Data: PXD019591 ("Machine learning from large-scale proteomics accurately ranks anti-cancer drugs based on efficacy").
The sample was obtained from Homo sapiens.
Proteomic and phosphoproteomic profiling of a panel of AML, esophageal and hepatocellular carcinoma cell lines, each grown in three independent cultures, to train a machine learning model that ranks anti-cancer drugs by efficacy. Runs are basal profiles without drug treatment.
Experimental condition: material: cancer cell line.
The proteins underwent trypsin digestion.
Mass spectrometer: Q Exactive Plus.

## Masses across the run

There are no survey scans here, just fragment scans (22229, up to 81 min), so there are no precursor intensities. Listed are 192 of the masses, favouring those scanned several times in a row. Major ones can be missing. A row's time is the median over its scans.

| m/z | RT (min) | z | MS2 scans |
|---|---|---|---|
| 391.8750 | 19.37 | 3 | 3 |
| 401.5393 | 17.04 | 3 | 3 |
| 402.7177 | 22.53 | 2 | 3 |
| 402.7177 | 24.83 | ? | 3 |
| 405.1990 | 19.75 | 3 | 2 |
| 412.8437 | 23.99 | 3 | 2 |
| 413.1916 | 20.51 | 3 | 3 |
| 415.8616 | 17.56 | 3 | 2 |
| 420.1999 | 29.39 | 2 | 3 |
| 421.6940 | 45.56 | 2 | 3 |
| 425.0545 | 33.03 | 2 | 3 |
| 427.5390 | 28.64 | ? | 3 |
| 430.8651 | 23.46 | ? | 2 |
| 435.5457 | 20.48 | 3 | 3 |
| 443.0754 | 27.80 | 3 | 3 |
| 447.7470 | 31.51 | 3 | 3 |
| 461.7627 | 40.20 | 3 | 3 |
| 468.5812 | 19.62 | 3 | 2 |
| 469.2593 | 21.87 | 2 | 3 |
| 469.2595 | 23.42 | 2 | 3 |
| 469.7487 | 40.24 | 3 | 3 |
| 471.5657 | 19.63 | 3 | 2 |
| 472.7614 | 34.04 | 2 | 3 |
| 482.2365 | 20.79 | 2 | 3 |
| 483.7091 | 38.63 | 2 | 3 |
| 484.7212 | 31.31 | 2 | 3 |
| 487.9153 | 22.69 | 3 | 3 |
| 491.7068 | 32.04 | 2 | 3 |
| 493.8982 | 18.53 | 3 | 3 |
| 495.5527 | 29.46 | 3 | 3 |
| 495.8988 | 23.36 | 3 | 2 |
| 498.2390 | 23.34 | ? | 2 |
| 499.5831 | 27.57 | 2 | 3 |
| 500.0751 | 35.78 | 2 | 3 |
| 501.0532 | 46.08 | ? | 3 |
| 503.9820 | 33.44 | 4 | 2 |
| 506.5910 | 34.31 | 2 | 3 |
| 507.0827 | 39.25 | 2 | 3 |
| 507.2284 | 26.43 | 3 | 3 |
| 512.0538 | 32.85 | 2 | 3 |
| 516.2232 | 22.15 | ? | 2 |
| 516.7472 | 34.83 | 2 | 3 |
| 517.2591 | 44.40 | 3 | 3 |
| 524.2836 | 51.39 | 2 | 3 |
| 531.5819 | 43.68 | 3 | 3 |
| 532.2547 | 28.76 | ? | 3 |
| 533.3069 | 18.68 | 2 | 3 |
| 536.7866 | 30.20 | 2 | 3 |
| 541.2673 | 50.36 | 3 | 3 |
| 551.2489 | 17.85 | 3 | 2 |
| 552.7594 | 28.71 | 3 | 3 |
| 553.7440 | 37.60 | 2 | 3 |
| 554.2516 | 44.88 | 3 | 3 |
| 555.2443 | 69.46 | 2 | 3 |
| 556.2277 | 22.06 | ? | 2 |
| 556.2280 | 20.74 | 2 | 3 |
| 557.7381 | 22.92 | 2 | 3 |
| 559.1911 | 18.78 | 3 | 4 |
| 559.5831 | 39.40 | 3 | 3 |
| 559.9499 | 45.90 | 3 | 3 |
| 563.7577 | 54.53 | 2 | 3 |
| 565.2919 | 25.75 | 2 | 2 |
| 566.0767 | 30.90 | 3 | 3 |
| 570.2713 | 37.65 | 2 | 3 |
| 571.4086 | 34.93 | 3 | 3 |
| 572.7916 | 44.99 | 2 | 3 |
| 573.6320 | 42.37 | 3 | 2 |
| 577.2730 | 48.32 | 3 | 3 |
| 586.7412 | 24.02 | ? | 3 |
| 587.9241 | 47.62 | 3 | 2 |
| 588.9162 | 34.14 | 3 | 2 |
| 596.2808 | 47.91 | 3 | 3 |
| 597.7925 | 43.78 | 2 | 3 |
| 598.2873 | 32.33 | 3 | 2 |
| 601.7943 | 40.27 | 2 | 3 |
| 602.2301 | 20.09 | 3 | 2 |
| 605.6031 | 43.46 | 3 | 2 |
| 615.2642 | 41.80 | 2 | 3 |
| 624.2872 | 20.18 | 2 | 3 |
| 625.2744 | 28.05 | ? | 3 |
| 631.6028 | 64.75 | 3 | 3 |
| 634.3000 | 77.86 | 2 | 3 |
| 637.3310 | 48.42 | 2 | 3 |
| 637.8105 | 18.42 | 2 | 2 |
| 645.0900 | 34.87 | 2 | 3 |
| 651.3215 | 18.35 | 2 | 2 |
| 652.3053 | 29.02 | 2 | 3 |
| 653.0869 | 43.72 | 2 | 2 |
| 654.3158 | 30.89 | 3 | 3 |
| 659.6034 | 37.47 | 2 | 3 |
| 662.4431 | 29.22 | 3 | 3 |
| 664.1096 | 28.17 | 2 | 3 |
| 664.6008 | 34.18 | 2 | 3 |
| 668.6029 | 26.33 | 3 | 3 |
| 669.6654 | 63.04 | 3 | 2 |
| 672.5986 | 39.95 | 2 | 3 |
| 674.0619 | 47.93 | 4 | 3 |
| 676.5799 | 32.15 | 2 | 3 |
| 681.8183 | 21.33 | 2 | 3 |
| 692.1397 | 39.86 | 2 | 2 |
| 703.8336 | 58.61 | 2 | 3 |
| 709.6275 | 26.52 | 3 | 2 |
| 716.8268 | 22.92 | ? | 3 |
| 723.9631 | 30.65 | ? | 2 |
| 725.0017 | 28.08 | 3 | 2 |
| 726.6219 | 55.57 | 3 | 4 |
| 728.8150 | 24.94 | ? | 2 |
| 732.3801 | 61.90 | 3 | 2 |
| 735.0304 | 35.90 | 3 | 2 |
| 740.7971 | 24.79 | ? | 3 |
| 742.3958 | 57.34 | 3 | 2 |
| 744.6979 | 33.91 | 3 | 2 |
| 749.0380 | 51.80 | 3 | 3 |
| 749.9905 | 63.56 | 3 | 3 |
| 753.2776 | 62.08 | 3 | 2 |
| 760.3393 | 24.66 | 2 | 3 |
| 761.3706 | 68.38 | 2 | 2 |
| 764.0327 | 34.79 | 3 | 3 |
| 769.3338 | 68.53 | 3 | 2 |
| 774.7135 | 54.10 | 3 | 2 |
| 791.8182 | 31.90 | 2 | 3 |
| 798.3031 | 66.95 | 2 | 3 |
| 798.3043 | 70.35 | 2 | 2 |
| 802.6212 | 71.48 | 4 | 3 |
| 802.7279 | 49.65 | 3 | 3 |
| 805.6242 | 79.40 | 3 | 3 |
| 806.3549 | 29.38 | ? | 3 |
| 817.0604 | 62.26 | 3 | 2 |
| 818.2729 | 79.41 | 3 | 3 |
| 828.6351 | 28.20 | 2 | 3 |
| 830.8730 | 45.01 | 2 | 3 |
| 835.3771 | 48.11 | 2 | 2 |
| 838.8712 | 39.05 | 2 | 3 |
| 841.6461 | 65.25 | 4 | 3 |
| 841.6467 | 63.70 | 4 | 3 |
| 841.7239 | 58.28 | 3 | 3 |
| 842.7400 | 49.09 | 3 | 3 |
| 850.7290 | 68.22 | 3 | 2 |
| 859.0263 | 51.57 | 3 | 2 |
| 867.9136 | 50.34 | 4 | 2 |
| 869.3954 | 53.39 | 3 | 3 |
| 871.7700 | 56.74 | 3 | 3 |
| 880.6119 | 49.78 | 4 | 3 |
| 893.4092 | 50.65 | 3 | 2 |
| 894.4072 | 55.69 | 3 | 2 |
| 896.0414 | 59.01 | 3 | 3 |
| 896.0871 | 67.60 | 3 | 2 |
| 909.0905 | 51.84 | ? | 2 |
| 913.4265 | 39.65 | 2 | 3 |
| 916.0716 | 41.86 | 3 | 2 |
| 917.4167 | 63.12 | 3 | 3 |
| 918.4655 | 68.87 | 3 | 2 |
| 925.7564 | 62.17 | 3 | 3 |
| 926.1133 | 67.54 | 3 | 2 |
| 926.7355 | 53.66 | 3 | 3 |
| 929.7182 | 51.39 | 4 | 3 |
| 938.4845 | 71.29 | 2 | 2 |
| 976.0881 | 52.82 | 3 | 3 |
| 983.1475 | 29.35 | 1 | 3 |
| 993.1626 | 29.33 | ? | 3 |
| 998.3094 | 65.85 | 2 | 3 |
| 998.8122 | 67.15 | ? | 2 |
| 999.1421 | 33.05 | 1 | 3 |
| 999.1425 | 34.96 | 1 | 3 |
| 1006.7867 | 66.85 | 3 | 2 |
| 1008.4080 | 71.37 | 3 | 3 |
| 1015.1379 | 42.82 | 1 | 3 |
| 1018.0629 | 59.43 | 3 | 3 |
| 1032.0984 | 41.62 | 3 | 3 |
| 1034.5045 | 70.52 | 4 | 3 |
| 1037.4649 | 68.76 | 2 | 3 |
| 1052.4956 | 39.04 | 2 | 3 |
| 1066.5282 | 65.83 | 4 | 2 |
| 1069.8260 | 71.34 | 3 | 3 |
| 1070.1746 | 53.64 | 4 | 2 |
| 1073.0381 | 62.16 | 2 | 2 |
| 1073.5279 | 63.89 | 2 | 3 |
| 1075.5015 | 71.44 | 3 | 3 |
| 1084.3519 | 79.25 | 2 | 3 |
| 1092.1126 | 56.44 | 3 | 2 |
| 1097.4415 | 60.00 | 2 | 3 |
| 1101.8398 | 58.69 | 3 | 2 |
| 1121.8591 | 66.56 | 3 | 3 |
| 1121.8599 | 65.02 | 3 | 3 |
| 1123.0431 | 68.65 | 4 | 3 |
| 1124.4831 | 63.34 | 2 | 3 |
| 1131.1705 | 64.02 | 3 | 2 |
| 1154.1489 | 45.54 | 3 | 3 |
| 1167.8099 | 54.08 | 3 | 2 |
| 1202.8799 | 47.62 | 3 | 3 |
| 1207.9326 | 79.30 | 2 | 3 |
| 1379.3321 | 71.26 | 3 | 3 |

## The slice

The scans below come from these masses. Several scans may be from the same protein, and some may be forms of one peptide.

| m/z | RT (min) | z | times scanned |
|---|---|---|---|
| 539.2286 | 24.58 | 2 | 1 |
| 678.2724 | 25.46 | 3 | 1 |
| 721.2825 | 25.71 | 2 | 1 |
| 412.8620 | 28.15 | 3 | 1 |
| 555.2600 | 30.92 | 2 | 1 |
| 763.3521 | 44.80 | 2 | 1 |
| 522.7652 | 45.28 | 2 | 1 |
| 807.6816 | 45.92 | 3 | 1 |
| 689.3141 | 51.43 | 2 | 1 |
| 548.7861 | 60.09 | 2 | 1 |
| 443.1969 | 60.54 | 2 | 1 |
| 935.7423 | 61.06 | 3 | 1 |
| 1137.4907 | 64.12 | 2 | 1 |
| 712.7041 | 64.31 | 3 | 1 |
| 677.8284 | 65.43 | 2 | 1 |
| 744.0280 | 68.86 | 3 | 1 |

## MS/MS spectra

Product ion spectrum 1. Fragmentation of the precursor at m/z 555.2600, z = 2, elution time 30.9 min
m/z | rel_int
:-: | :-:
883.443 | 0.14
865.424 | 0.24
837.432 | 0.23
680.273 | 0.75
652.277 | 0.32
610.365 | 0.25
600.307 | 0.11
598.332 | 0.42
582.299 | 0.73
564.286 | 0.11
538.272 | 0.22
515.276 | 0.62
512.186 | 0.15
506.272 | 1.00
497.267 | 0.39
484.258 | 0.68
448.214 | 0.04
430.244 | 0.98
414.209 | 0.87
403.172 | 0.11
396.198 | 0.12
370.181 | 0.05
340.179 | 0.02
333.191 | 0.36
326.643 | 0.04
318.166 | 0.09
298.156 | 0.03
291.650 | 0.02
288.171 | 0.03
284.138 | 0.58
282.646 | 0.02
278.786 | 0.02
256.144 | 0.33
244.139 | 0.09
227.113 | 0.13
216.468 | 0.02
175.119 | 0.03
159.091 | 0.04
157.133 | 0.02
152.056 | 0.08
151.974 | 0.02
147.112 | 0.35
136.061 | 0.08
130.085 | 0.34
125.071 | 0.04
Likeliest peptide: SRTS[Phospho]PAPWK
Posterior probability: 0.85
Other possibilities: SRT[Phospho]SPAPWK [0.10]
Same sequence; the site is what is uncertain.
Ion assignments, taking the likeliest candidate:
| m/z | ion |
|---|---|
| 130.09 | y1-NH3 |
| 147.11 | y1 |
| 159.09 | immonium W |
| 227.11 | b2-NH3 |
| 244.14 | b2 |
| 256.14 | internal PW-CO |
| 284.14 | internal PW |
| 291.65 | b6-H3PO4^2 |
| 333.19 | y2 |
| 340.18 | b7-H3PO4^2 |
| 414.21 | b4-H3PO4 |
| 430.24 | y3 |
| 484.26 | y4-NH3 |
| 506.27 | prec-H3PO4^2 |
| 512.19 | b4 |
| 582.30 | b6-H3PO4 |
| 598.33 | y5 |
| 652.28 | a6 |
| 680.27 | b6 |
| 865.42 | b8-H3PO4 |

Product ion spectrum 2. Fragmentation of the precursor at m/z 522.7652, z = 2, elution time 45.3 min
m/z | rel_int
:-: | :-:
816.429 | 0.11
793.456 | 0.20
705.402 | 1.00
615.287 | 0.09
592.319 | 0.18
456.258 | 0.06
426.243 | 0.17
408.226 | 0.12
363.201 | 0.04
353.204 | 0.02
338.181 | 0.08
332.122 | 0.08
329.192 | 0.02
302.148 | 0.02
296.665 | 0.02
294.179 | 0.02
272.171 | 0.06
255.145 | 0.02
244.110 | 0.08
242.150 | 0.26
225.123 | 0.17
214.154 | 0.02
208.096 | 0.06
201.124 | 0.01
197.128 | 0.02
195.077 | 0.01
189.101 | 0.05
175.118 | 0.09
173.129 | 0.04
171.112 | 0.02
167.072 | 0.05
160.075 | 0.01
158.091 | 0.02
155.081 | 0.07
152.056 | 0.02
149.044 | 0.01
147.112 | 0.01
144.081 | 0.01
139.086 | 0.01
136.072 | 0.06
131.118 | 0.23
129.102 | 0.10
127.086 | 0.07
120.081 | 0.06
Likeliest peptide: LQLS[Phospho]PPGPR
Posterior probability: 0.99
Ion assignments:
| m/z | ion |
|---|---|
| 127.09 | internal PG-CO |
| 155.08 | internal PG |
| 158.09 | y1-NH3 |
| 175.12 | y1 |
| 214.15 | a2 |
| 225.12 | b2-NH3 |
| 242.15 | b2 |
| 255.15 | y2-NH3 |
| 272.17 | y2 |
| 296.67 | y6-H3PO4^2 |
| 329.19 | y3 |
| 353.20 | y7-H3PO4^2 |
| 426.24 | y4 |
| 592.32 | y6-H3PO4 |
| 705.40 | y7-H3PO4 |

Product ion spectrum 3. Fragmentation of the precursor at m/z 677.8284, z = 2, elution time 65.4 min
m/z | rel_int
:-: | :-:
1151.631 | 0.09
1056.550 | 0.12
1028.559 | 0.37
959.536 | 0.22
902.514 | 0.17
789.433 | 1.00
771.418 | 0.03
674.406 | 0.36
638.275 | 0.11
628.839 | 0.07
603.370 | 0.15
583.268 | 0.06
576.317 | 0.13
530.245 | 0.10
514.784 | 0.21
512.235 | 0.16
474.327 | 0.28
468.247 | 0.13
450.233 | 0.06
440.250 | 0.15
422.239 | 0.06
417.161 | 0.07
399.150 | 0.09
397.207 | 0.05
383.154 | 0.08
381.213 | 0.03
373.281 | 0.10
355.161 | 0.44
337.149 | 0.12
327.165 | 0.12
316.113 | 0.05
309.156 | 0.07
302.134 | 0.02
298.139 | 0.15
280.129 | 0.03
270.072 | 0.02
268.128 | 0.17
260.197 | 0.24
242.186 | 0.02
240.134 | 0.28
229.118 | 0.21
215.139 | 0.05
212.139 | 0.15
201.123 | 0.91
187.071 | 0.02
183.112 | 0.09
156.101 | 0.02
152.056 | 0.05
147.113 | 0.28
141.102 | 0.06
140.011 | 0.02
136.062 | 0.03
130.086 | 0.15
Likeliest peptide: DLS[Phospho]GLDAETLLK
Posterior probability: 0.99
Ion assignments:
| m/z | ion |
|---|---|
| 130.09 | y1-NH3 |
| 147.11 | y1 |
| 187.07 | internal DA |
| 201.12 | a2 |
| 215.14 | internal TL |
| 229.12 | b2 |
| 242.19 | y2-H2O |
| 260.20 | y2 |
| 298.14 | b3-H3PO4 |
| 302.13 | internal AET |
| 316.11 | internal DAE |
| 355.16 | b4-H3PO4 |
| 373.28 | y3 |
| 417.16 | internal DAET |
| 468.25 | b5-H3PO4 |
| 474.33 | y4 |
| 514.78 | y10-H3PO4^2 |
| 583.27 | b6-H3PO4 |
| 603.37 | y5 |
| 628.84 | prec-H3PO4^2 |
| 674.41 | y6 |
| 771.42 | y7-H2O |
| 789.43 | y7 |
| 902.51 | y8 |
| 959.54 | y9 |
| 1028.56 | y10-H3PO4 |

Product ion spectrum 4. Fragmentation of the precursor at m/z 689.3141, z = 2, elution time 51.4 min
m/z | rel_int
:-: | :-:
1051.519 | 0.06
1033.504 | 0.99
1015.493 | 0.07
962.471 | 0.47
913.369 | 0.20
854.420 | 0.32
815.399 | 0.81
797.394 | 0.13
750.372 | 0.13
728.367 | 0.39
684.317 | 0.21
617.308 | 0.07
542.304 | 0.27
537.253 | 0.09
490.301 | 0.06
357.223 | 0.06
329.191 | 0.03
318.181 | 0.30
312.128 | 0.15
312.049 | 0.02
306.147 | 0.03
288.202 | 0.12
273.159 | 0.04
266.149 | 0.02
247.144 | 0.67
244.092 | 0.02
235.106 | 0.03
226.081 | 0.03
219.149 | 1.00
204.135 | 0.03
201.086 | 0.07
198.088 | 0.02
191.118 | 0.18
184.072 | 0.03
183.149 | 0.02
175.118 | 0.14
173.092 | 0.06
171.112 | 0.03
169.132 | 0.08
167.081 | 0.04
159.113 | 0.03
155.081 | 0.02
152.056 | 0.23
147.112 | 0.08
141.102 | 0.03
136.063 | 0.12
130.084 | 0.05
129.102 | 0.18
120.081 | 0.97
Likeliest peptide: FVAFSGEGQS[Phospho]LR
Posterior probability: 0.99
Ion assignments:
| m/z | ion |
|---|---|
| 120.08 | immonium F |
| 171.11 | internal VA |
| 175.12 | y1 |
| 219.15 | a2 |
| 226.08 | internal GEG-H2O |
| 235.11 | internal FS |
| 244.09 | internal GEG |
| 247.14 | b2 |
| 288.20 | y2 |
| 306.15 | internal AFS |
| 318.18 | b3 |
| 357.22 | y3-H3PO4 |
| 542.30 | y5-H3PO4 |
| 728.37 | y7-H3PO4 |
| 815.40 | y8-H3PO4 |
| 913.37 | y8 |
| 962.47 | y9-H3PO4 |
| 1033.50 | y10-H3PO4 |

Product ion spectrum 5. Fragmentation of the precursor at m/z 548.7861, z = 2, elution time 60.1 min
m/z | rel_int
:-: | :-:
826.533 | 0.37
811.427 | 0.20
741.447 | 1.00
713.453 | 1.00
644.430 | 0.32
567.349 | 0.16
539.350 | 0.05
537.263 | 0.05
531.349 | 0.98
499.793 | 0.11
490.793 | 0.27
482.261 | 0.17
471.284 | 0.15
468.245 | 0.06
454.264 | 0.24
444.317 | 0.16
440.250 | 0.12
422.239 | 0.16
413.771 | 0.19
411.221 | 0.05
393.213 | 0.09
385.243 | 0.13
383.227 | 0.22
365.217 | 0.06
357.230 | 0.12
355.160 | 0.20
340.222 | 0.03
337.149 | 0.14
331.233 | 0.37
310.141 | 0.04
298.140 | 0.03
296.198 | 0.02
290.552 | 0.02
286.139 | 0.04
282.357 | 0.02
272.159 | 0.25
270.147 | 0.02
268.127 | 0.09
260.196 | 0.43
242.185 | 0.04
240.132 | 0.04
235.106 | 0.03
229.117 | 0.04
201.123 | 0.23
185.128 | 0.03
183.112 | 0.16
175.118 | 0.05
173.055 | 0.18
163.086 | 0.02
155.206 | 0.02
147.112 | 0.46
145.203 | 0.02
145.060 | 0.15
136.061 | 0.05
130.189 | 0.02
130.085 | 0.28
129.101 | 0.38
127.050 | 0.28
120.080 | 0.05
Likeliest peptide: GDLS[Phospho]LSLALK
Posterior probability: 0.99
Ion assignments:
| m/z | ion |
|---|---|
| 129.10 | y1-H2O |
| 130.09 | y1-NH3 |
| 145.06 | a2 |
| 147.11 | y1 |
| 173.06 | b2 |
| 183.11 | internal LS-H2O |
| 185.13 | internal LA |
| 201.12 | internal LS |
| 229.12 | internal DL |
| 242.19 | y2-H2O |
| 260.20 | y2 |
| 268.13 | b3-H2O |
| 272.16 | internal SLA |
| 286.14 | b3 |
| 331.23 | y3 |
| 355.16 | b4-H3PO4 |
| 357.23 | y7-H3PO4^2 |
| 385.24 | internal LSLA |
| 413.77 | y8-H3PO4^2 |
| 444.32 | y4 |
| 468.25 | b5-H3PO4 |
| 471.28 | y9-H3PO4^2 |
| 499.79 | prec-H3PO4^2 |
| 531.35 | y5 |
| 644.43 | y6 |
| 713.45 | y7-H3PO4 |
| 811.43 | y7 |
| 826.53 | y8-H3PO4 |

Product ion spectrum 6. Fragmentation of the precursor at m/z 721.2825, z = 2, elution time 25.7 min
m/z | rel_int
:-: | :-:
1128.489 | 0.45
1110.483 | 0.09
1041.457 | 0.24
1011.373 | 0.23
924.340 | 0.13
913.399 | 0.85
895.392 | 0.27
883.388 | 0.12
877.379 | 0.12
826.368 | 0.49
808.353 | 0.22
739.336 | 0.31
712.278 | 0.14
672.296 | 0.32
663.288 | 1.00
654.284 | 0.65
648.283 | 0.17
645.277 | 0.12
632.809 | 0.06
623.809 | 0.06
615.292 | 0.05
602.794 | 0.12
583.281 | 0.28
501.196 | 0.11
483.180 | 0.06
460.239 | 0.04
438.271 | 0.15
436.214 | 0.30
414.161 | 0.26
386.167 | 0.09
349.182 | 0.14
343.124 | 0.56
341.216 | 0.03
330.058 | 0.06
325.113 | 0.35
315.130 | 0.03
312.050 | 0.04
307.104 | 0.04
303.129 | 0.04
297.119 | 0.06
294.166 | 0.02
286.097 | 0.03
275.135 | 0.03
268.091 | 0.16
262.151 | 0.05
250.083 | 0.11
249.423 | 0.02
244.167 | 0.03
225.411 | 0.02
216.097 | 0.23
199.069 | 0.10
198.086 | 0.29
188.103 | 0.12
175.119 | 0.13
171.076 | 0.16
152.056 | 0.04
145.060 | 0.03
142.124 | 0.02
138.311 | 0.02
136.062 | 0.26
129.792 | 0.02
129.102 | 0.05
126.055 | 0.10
Likeliest peptide: QSSGASSSS[Phospho]FSSSR
Posterior probability: 0.50
Other possibilities: QSSGASSS[Phospho]SFSSSR [0.45]
Same sequence; the site is what is uncertain.
Ion assignments, taking the likeliest candidate:
| m/z | ion |
|---|---|
| 145.06 | internal SG |
| 175.12 | y1 |
| 188.10 | a2 |
| 198.09 | b2-H2O |
| 199.07 | b2-NH3 |
| 216.10 | b2 |
| 262.15 | y2 |
| 275.14 | a3 |
| 303.13 | b3 |
| 343.12 | b4-NH3 |
| 349.18 | y3 |
| 414.16 | b5-NH3 |
| 436.21 | y4 |
| 501.20 | b6-NH3 |
| 583.28 | y5 |
| 672.30 | prec-H3PO4^2 |
| 712.28 | prec-H2O^2 |
| 739.34 | y7-H3PO4 |
| 826.37 | y8-H3PO4 |
| 913.40 | y9-H3PO4 |
| 924.34 | y8 |
| 1011.37 | y9 |
| 1041.46 | y11-H3PO4 |
| 1128.49 | y12-H3PO4 |

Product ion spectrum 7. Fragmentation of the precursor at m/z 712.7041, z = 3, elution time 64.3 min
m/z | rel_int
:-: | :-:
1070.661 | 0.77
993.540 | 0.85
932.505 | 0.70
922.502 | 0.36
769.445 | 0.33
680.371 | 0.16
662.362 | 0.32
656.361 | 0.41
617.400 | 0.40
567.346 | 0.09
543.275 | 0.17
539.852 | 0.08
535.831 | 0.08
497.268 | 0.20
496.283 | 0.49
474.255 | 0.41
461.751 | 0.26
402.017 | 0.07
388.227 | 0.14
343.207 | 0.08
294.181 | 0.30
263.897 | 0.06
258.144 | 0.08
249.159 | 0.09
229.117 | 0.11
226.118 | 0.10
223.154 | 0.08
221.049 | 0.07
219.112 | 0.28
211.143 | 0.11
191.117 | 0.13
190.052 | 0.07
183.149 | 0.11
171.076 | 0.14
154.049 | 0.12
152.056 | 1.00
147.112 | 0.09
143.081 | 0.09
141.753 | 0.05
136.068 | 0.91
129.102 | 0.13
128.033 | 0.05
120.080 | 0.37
Likeliest peptide: REPIPSLEAIYLLS[Phospho]PTEK
Posterior probability: 0.99
Ion assignments:
| m/z | ion |
|---|---|
| 129.10 | y1-H2O |
| 147.11 | y1 |
| 183.15 | internal PI-CO |
| 211.14 | internal PI |
| 229.12 | y4-NH3^2 |
| 258.14 | y2-H2O |
| 388.23 | b7-H2O^2 |
| 461.75 | b8^2 |
| 474.26 | y4 |
| 496.28 | b4 |
| 497.27 | b9^2 |
| 543.28 | y5-H3PO4 |
| 656.36 | y6-H3PO4 |
| 662.36 | b6-H2O |
| 680.37 | b6 |
| 769.45 | y7-H3PO4 |
| 922.50 | b8 |
| 932.51 | y8-H3PO4 |
| 993.54 | b9 |

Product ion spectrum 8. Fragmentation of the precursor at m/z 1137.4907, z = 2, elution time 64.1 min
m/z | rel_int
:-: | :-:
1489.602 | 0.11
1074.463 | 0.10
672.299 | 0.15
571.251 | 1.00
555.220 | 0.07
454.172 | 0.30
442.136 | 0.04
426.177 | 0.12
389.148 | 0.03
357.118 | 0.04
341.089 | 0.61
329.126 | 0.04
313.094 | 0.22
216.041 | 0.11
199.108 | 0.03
Likeliest peptide: LC[Carbamidomethyl]DFGSASHVADNDITPY[Phospho]LV
Posterior probability: 0.85
Ion assignments:
| m/z | ion |
|---|---|
| 199.11 | internal TP |
| 216.04 | immonium Y(ph) |
| 313.09 | internal PY[Phospho]-CO |
| 329.13 | internal Y[Phospho]L-CO |
| 341.09 | internal PY[Phospho] |
| 357.12 | internal Y[Phospho]L |
| 389.15 | b3 |
| 442.14 | internal TPY[Phospho] |
| 454.17 | internal PY[Phospho]L |
| 555.22 | internal ITPY[Phospho] |
| 571.25 | y4 |
| 672.30 | y5 |
| 1074.46 | b10 |
| 1489.60 | b14 |

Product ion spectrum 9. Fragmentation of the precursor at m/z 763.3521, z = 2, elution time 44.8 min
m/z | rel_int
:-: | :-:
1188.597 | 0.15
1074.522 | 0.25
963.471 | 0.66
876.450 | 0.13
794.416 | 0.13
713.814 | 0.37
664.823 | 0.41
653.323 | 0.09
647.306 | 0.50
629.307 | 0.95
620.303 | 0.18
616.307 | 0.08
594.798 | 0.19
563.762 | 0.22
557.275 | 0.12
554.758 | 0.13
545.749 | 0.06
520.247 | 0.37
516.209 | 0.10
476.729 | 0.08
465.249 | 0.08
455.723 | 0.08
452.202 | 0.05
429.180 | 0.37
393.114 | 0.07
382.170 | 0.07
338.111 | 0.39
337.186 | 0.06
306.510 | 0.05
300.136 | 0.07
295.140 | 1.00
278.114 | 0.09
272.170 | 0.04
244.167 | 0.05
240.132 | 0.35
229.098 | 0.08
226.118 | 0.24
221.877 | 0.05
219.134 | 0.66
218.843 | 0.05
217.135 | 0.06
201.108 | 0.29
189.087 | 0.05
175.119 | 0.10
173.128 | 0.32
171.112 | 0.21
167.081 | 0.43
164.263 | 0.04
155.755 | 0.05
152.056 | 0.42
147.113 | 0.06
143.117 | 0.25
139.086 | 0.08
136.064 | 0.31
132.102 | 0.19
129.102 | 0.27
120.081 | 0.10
Likeliest peptide: AVS[Phospho]PQSTKPMAESI
Posterior probability: 0.99
Ion assignments:
| m/z | ion |
|---|---|
| 132.10 | y1 |
| 143.12 | a2 |
| 171.11 | b2 |
| 189.09 | internal ST |
| 219.13 | y2 |
| 226.12 | internal PQ |
| 229.10 | internal PM |
| 240.13 | b3-H3PO4 |
| 300.14 | internal PMA |
| 337.19 | b4-H3PO4 |
| 338.11 | b3 |
| 393.11 | internal S[Phospho]PQ |
| 429.18 | internal PMAE |
| 465.25 | b5-H3PO4 |
| 516.21 | internal PMAES |
| 594.80 | y11^2 |
| 647.31 | y6 |
| 653.32 | b7-H3PO4 |
| 876.45 | y8 |
| 963.47 | y9 |
| 1188.60 | y11 |

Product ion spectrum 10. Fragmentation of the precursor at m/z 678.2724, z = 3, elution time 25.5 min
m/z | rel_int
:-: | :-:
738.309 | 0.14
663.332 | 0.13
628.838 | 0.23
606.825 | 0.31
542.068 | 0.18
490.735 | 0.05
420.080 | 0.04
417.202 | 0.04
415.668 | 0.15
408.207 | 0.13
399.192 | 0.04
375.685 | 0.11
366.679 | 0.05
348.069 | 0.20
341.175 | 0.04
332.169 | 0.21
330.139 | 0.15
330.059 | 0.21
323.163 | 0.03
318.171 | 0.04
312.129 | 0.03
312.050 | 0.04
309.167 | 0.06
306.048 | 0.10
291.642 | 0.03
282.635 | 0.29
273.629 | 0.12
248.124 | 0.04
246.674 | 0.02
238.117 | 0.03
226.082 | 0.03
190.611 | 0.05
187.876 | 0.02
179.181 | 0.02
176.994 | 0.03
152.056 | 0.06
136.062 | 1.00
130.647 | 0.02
Likeliest peptide: RGGHSS[Phospho]VSTESESSSFHSS via the M+1 peak
Posterior probability: 0.50
Other possibilities: RGGHSSVS[Phospho]TESESSSFHSS via the M+1 peak [0.20]; RGGHS[Phospho]SVSTESESSSFHSS via the M+1 peak [0.15]
Same sequence; the site is what is uncertain.
Ion assignments, taking the likeliest candidate:
| m/z | ion |
|---|---|
| 248.12 | b5^2 |
| 282.64 | b6-H3PO4^2 |
| 312.13 | y3-H2O |
| 330.14 | y3 |
| 332.17 | b7-H3PO4^2 |
| 375.69 | b8-H3PO4^2 |
| 408.21 | b4 |
| 415.67 | b8-H2O^2 |
| 490.74 | b10-H3PO4^2 |
| 663.33 | b7-H3PO4 |
| 738.31 | y7 |

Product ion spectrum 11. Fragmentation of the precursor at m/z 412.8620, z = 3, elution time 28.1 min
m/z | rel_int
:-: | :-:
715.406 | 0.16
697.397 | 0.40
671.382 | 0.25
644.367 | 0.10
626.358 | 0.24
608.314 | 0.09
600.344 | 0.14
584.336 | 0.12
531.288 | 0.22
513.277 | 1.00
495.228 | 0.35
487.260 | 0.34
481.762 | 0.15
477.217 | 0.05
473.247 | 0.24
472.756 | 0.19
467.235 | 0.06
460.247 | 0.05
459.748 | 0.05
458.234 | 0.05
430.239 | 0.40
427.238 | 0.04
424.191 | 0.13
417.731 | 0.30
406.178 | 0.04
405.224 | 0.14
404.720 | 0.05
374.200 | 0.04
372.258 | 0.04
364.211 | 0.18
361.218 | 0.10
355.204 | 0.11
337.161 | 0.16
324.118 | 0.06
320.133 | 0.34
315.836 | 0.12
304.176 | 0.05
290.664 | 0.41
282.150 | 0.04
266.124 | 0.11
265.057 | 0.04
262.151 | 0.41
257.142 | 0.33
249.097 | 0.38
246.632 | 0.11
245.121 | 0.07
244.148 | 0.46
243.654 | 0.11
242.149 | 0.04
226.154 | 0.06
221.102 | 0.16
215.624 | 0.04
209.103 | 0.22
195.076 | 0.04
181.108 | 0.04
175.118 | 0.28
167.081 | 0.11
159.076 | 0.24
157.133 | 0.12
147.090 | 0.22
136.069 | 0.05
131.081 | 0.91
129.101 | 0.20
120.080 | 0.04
Likeliest peptide: SAQHALTS[Phospho]VSR
Posterior probability: 0.95
Ion assignments:
| m/z | ion |
|---|---|
| 131.08 | a2 |
| 159.08 | b2 |
| 175.12 | y1 |
| 215.62 | y4-H3PO4^2 |
| 245.12 | y2-NH3 |
| 262.15 | y2 |
| 337.16 | internal AQH |
| 361.22 | y3 |
| 406.18 | b4-H2O |
| 424.19 | b4 |
| 430.24 | y4-H3PO4 |
| 467.24 | a5 |
| 477.22 | b5-H2O |
| 495.23 | b5 |
| 531.29 | y5-H3PO4 |
| 608.31 | b6 |
| 644.37 | y6-H3PO4 |
| 715.41 | y7-H3PO4 |

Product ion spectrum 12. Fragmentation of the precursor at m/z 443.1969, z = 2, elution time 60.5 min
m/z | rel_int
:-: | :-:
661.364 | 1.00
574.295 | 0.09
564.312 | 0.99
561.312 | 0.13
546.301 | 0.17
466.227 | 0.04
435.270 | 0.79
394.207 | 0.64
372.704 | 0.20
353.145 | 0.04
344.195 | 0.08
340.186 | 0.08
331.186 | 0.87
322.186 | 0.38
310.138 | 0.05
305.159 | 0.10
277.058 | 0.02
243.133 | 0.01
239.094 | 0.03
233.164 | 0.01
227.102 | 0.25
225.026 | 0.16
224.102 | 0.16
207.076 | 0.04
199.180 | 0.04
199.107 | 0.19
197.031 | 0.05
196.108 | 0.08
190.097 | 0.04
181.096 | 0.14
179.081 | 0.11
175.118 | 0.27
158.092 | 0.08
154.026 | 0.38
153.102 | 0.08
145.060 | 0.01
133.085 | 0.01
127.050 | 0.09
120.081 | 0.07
Likeliest peptide: GS[Phospho]PLEFR
Posterior probability: 0.50
Other possibilities: GS[Phospho]PELFR [0.45]
Two adjacent residues could be the other way round.
Ion assignments, taking the likeliest candidate:
| m/z | ion |
|---|---|
| 120.08 | immonium F |
| 127.05 | b2-H3PO4 |
| 158.09 | y1-NH3 |
| 175.12 | y1 |
| 197.03 | a2 |
| 224.10 | b3-H3PO4 |
| 225.03 | b2 |
| 243.13 | internal LE |
| 305.16 | y2-NH3 |
| 322.19 | y2 |
| 331.19 | y5^2 |
| 340.19 | internal PLE |
| 394.21 | prec-H3PO4^2 |
| 466.23 | b5-H3PO4 |
| 546.30 | y4-H2O |
| 564.31 | y4 |
| 661.36 | y5 |

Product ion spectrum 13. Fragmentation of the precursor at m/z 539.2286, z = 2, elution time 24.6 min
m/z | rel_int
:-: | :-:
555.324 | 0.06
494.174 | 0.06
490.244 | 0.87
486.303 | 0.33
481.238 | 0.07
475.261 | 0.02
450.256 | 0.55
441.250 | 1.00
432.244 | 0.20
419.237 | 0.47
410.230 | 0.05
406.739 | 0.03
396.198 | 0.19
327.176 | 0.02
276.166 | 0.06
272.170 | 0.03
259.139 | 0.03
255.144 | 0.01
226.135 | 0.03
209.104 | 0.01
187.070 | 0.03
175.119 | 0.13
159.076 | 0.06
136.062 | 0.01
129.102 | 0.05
Likeliest peptide: no reliable match

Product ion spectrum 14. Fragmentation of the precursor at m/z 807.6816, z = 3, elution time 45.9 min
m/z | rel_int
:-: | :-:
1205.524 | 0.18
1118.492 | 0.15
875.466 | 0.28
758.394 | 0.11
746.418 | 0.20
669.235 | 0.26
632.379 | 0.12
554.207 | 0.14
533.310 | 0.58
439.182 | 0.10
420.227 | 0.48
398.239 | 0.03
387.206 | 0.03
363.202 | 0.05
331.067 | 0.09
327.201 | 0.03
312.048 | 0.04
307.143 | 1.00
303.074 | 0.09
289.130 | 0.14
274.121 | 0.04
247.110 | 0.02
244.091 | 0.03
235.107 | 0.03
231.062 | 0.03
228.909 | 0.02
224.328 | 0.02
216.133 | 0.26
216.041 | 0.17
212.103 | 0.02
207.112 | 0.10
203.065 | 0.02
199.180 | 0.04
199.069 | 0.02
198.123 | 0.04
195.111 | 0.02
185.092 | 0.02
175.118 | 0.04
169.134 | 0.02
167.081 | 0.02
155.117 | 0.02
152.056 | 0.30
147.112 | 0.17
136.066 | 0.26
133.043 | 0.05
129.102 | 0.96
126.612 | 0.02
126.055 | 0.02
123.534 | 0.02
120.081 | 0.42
Likeliest peptide: FSKPPEDDDANSY[Phospho]ENVLIC[Carbamidomethyl]K
Posterior probability: 0.75
Other possibilities: FSKPPEDDDANS[Phospho]YENVLIC[Carbamidomethyl]K [0.25]
Same sequence; the site is what is uncertain.
Ion assignments, taking the likeliest candidate:
| m/z | ion |
|---|---|
| 120.08 | immonium F |
| 129.10 | y1-H2O |
| 133.04 | immonium C(cam) |
| 147.11 | y1 |
| 195.11 | internal PP |
| 198.12 | internal SK-H2O |
| 203.07 | internal DD-CO |
| 207.11 | a2 |
| 216.04 | immonium Y(ph) |
| 216.13 | internal SK |
| 231.06 | internal DD |
| 235.11 | b2 |
| 244.09 | internal EN |
| 274.12 | internal IC[Carbamidomethyl] |
| 289.13 | y2-H2O |
| 303.07 | internal SY[Phospho]-CO |
| 307.14 | y2 |
| 327.20 | internal NVL |
| 331.07 | internal SY[Phospho] |
| 363.20 | b3 |
| 387.21 | internal LIC[Carbamidomethyl] |
| 420.23 | y3 |
| 439.18 | internal PPED |
| 533.31 | y4 |
| 554.21 | internal PPEDD |
| 632.38 | y5 |
| 669.24 | internal PPEDDD |
| 746.42 | y6 |
| 875.47 | y7 |
| 1118.49 | y8 |
| 1205.52 | y9 |

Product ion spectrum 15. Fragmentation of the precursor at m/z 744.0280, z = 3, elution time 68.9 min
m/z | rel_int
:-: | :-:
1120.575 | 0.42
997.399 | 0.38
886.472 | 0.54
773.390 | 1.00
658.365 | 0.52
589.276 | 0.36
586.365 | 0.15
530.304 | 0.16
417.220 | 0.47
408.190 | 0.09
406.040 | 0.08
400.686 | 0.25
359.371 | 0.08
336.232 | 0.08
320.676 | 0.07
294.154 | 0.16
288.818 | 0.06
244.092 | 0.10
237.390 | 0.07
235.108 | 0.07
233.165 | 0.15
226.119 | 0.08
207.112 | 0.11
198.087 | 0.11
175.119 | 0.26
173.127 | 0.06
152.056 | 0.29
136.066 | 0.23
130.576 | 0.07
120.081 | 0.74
Likeliest peptide: HGVPS[Phospho]EPGGVLSFLDQINQR
Posterior probability: 0.99
Ion assignments:
| m/z | ion |
|---|---|
| 120.08 | immonium F |
| 175.12 | y1 |
| 207.11 | internal SF-CO |
| 235.11 | internal SF |
| 244.09 | internal DQ |
| 294.15 | b3 |
| 400.69 | b9-H3PO4^2 |
| 417.22 | y3 |
| 530.30 | y4 |
| 589.28 | b6-H3PO4 |
| 658.37 | y5 |
| 773.39 | y6 |
| 886.47 | y7 |
| 997.40 | b10 |
| 1120.58 | y9 |

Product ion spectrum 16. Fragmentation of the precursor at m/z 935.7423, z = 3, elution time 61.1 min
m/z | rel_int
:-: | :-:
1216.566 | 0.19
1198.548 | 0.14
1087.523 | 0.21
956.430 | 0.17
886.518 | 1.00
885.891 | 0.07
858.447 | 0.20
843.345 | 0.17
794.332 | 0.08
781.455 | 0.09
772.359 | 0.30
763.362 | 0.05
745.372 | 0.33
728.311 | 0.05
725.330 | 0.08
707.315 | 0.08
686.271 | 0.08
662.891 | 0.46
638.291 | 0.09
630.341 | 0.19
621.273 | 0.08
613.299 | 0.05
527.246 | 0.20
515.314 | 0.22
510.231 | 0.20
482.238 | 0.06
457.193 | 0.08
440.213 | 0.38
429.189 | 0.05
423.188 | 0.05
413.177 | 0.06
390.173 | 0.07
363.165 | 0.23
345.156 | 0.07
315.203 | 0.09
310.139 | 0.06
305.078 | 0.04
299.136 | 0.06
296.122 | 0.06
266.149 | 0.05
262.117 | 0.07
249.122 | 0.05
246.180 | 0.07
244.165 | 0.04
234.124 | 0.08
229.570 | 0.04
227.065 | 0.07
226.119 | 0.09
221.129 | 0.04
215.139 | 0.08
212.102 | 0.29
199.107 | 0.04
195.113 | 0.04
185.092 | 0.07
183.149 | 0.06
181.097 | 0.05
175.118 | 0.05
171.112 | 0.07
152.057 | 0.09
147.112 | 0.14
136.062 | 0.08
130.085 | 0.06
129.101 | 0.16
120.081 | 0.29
Likeliest peptide: FTNFQSPNIDPTEENDLDDSLS[Phospho]VK
Posterior probability: 0.95
Ion assignments:
| m/z | ion |
|---|---|
| 120.08 | immonium F |
| 129.10 | y1-H2O |
| 130.09 | y1-NH3 |
| 147.11 | y1 |
| 171.11 | internal PT-CO |
| 181.10 | internal PT-H2O |
| 185.09 | internal SP |
| 199.11 | internal PT |
| 212.10 | internal PN |
| 221.13 | a2 |
| 234.12 | internal NF-CO |
| 246.18 | y2 |
| 249.12 | b2 |
| 262.12 | internal NF |
| 299.14 | internal SPN |
| 315.20 | y3-H3PO4 |
| 345.16 | b3-H2O |
| 363.17 | b3 |
| 390.17 | internal NFQ |
| 413.18 | y3 |
| 440.21 | internal PNID |
| 457.19 | internal PTEE |
| 482.24 | a4 |
| 510.23 | b4 |
| 515.31 | y5-H3PO4 |
| 613.30 | y5 |
| 630.34 | y6-H3PO4 |
| 638.29 | b5 |
| 707.32 | b6-H2O |
| 745.37 | y7-H3PO4 |
| 772.36 | y14-H3PO4^2 |
| 843.35 | y7 |
| 858.45 | y8-H3PO4 |
| 956.43 | y8 |
| 1087.52 | y10-H3PO4 |
| 1216.57 | y11-H3PO4 |

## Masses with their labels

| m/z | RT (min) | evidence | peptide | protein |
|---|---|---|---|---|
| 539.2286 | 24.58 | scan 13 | unknown | - |
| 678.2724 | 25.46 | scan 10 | RGGHSS[Phospho]VSTESESSSFHSS via the M+1 peak (site uncertain) | CXCR4 |
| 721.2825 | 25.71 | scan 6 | QSSGASSSS[Phospho]FSSSR (site uncertain) | DDX3X |
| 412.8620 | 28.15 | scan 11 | SAQHALTS[Phospho]VSR | CXCR4 |
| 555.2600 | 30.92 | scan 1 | SRTS[Phospho]PAPWK (site uncertain) | SRRM2 |
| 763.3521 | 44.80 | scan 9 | AVS[Phospho]PQSTKPMAESI | LAIR1 |
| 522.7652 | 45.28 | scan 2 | LQLS[Phospho]PPGPR | FNBP4 |
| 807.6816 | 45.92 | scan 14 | FSKPPEDDDANSY[Phospho]ENVLIC[Carbamidomethyl]K (site uncertain) | LAT2 |
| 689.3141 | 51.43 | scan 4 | FVAFSGEGQS[Phospho]LR | UFD1 |
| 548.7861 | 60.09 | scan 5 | GDLS[Phospho]LSLALK | LAT2 |
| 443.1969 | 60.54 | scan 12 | GS[Phospho]PLEFR (uncertain) | SRRM2, if the peptide is right |
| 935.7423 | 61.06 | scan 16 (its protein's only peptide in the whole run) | FTNFQSPNIDPTEENDLDDSLS[Phospho]VK | AFTPH (rests on one peptide) |
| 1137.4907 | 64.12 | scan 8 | LC[Carbamidomethyl]DFGSASHVADNDITPY[Phospho]LV | PRP4K |
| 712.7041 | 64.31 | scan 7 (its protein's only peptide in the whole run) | REPIPSLEAIYLLS[Phospho]PTEK | STXBP2 (rests on one peptide) |
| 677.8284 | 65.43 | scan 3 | DLS[Phospho]GLDAETLLK | PTPN6 |
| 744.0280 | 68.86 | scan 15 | HGVPS[Phospho]EPGGVLSFLDQINQR | PTPN6 |

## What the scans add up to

- Scans 3 and 15: 2 peptides of Tyrosine-protein phosphatase non-receptor type 6 (PTPN6, P29350). These scans cover residues 8-19 and 420-439 of its 595 residues.
- Scans 5 and 14: 2 peptides of Linker for activation of T-cells family member 2 (LAT2, Q9GZY6). These scans cover residues 124-143 and 162-171 of its 243 residues.
- Scans 10 and 11: 2 peptides of C-X-C chemokine receptor type 4 (CXCR4, P61073). These scans cover residues 312-322 and 334-352 of its 352 residues.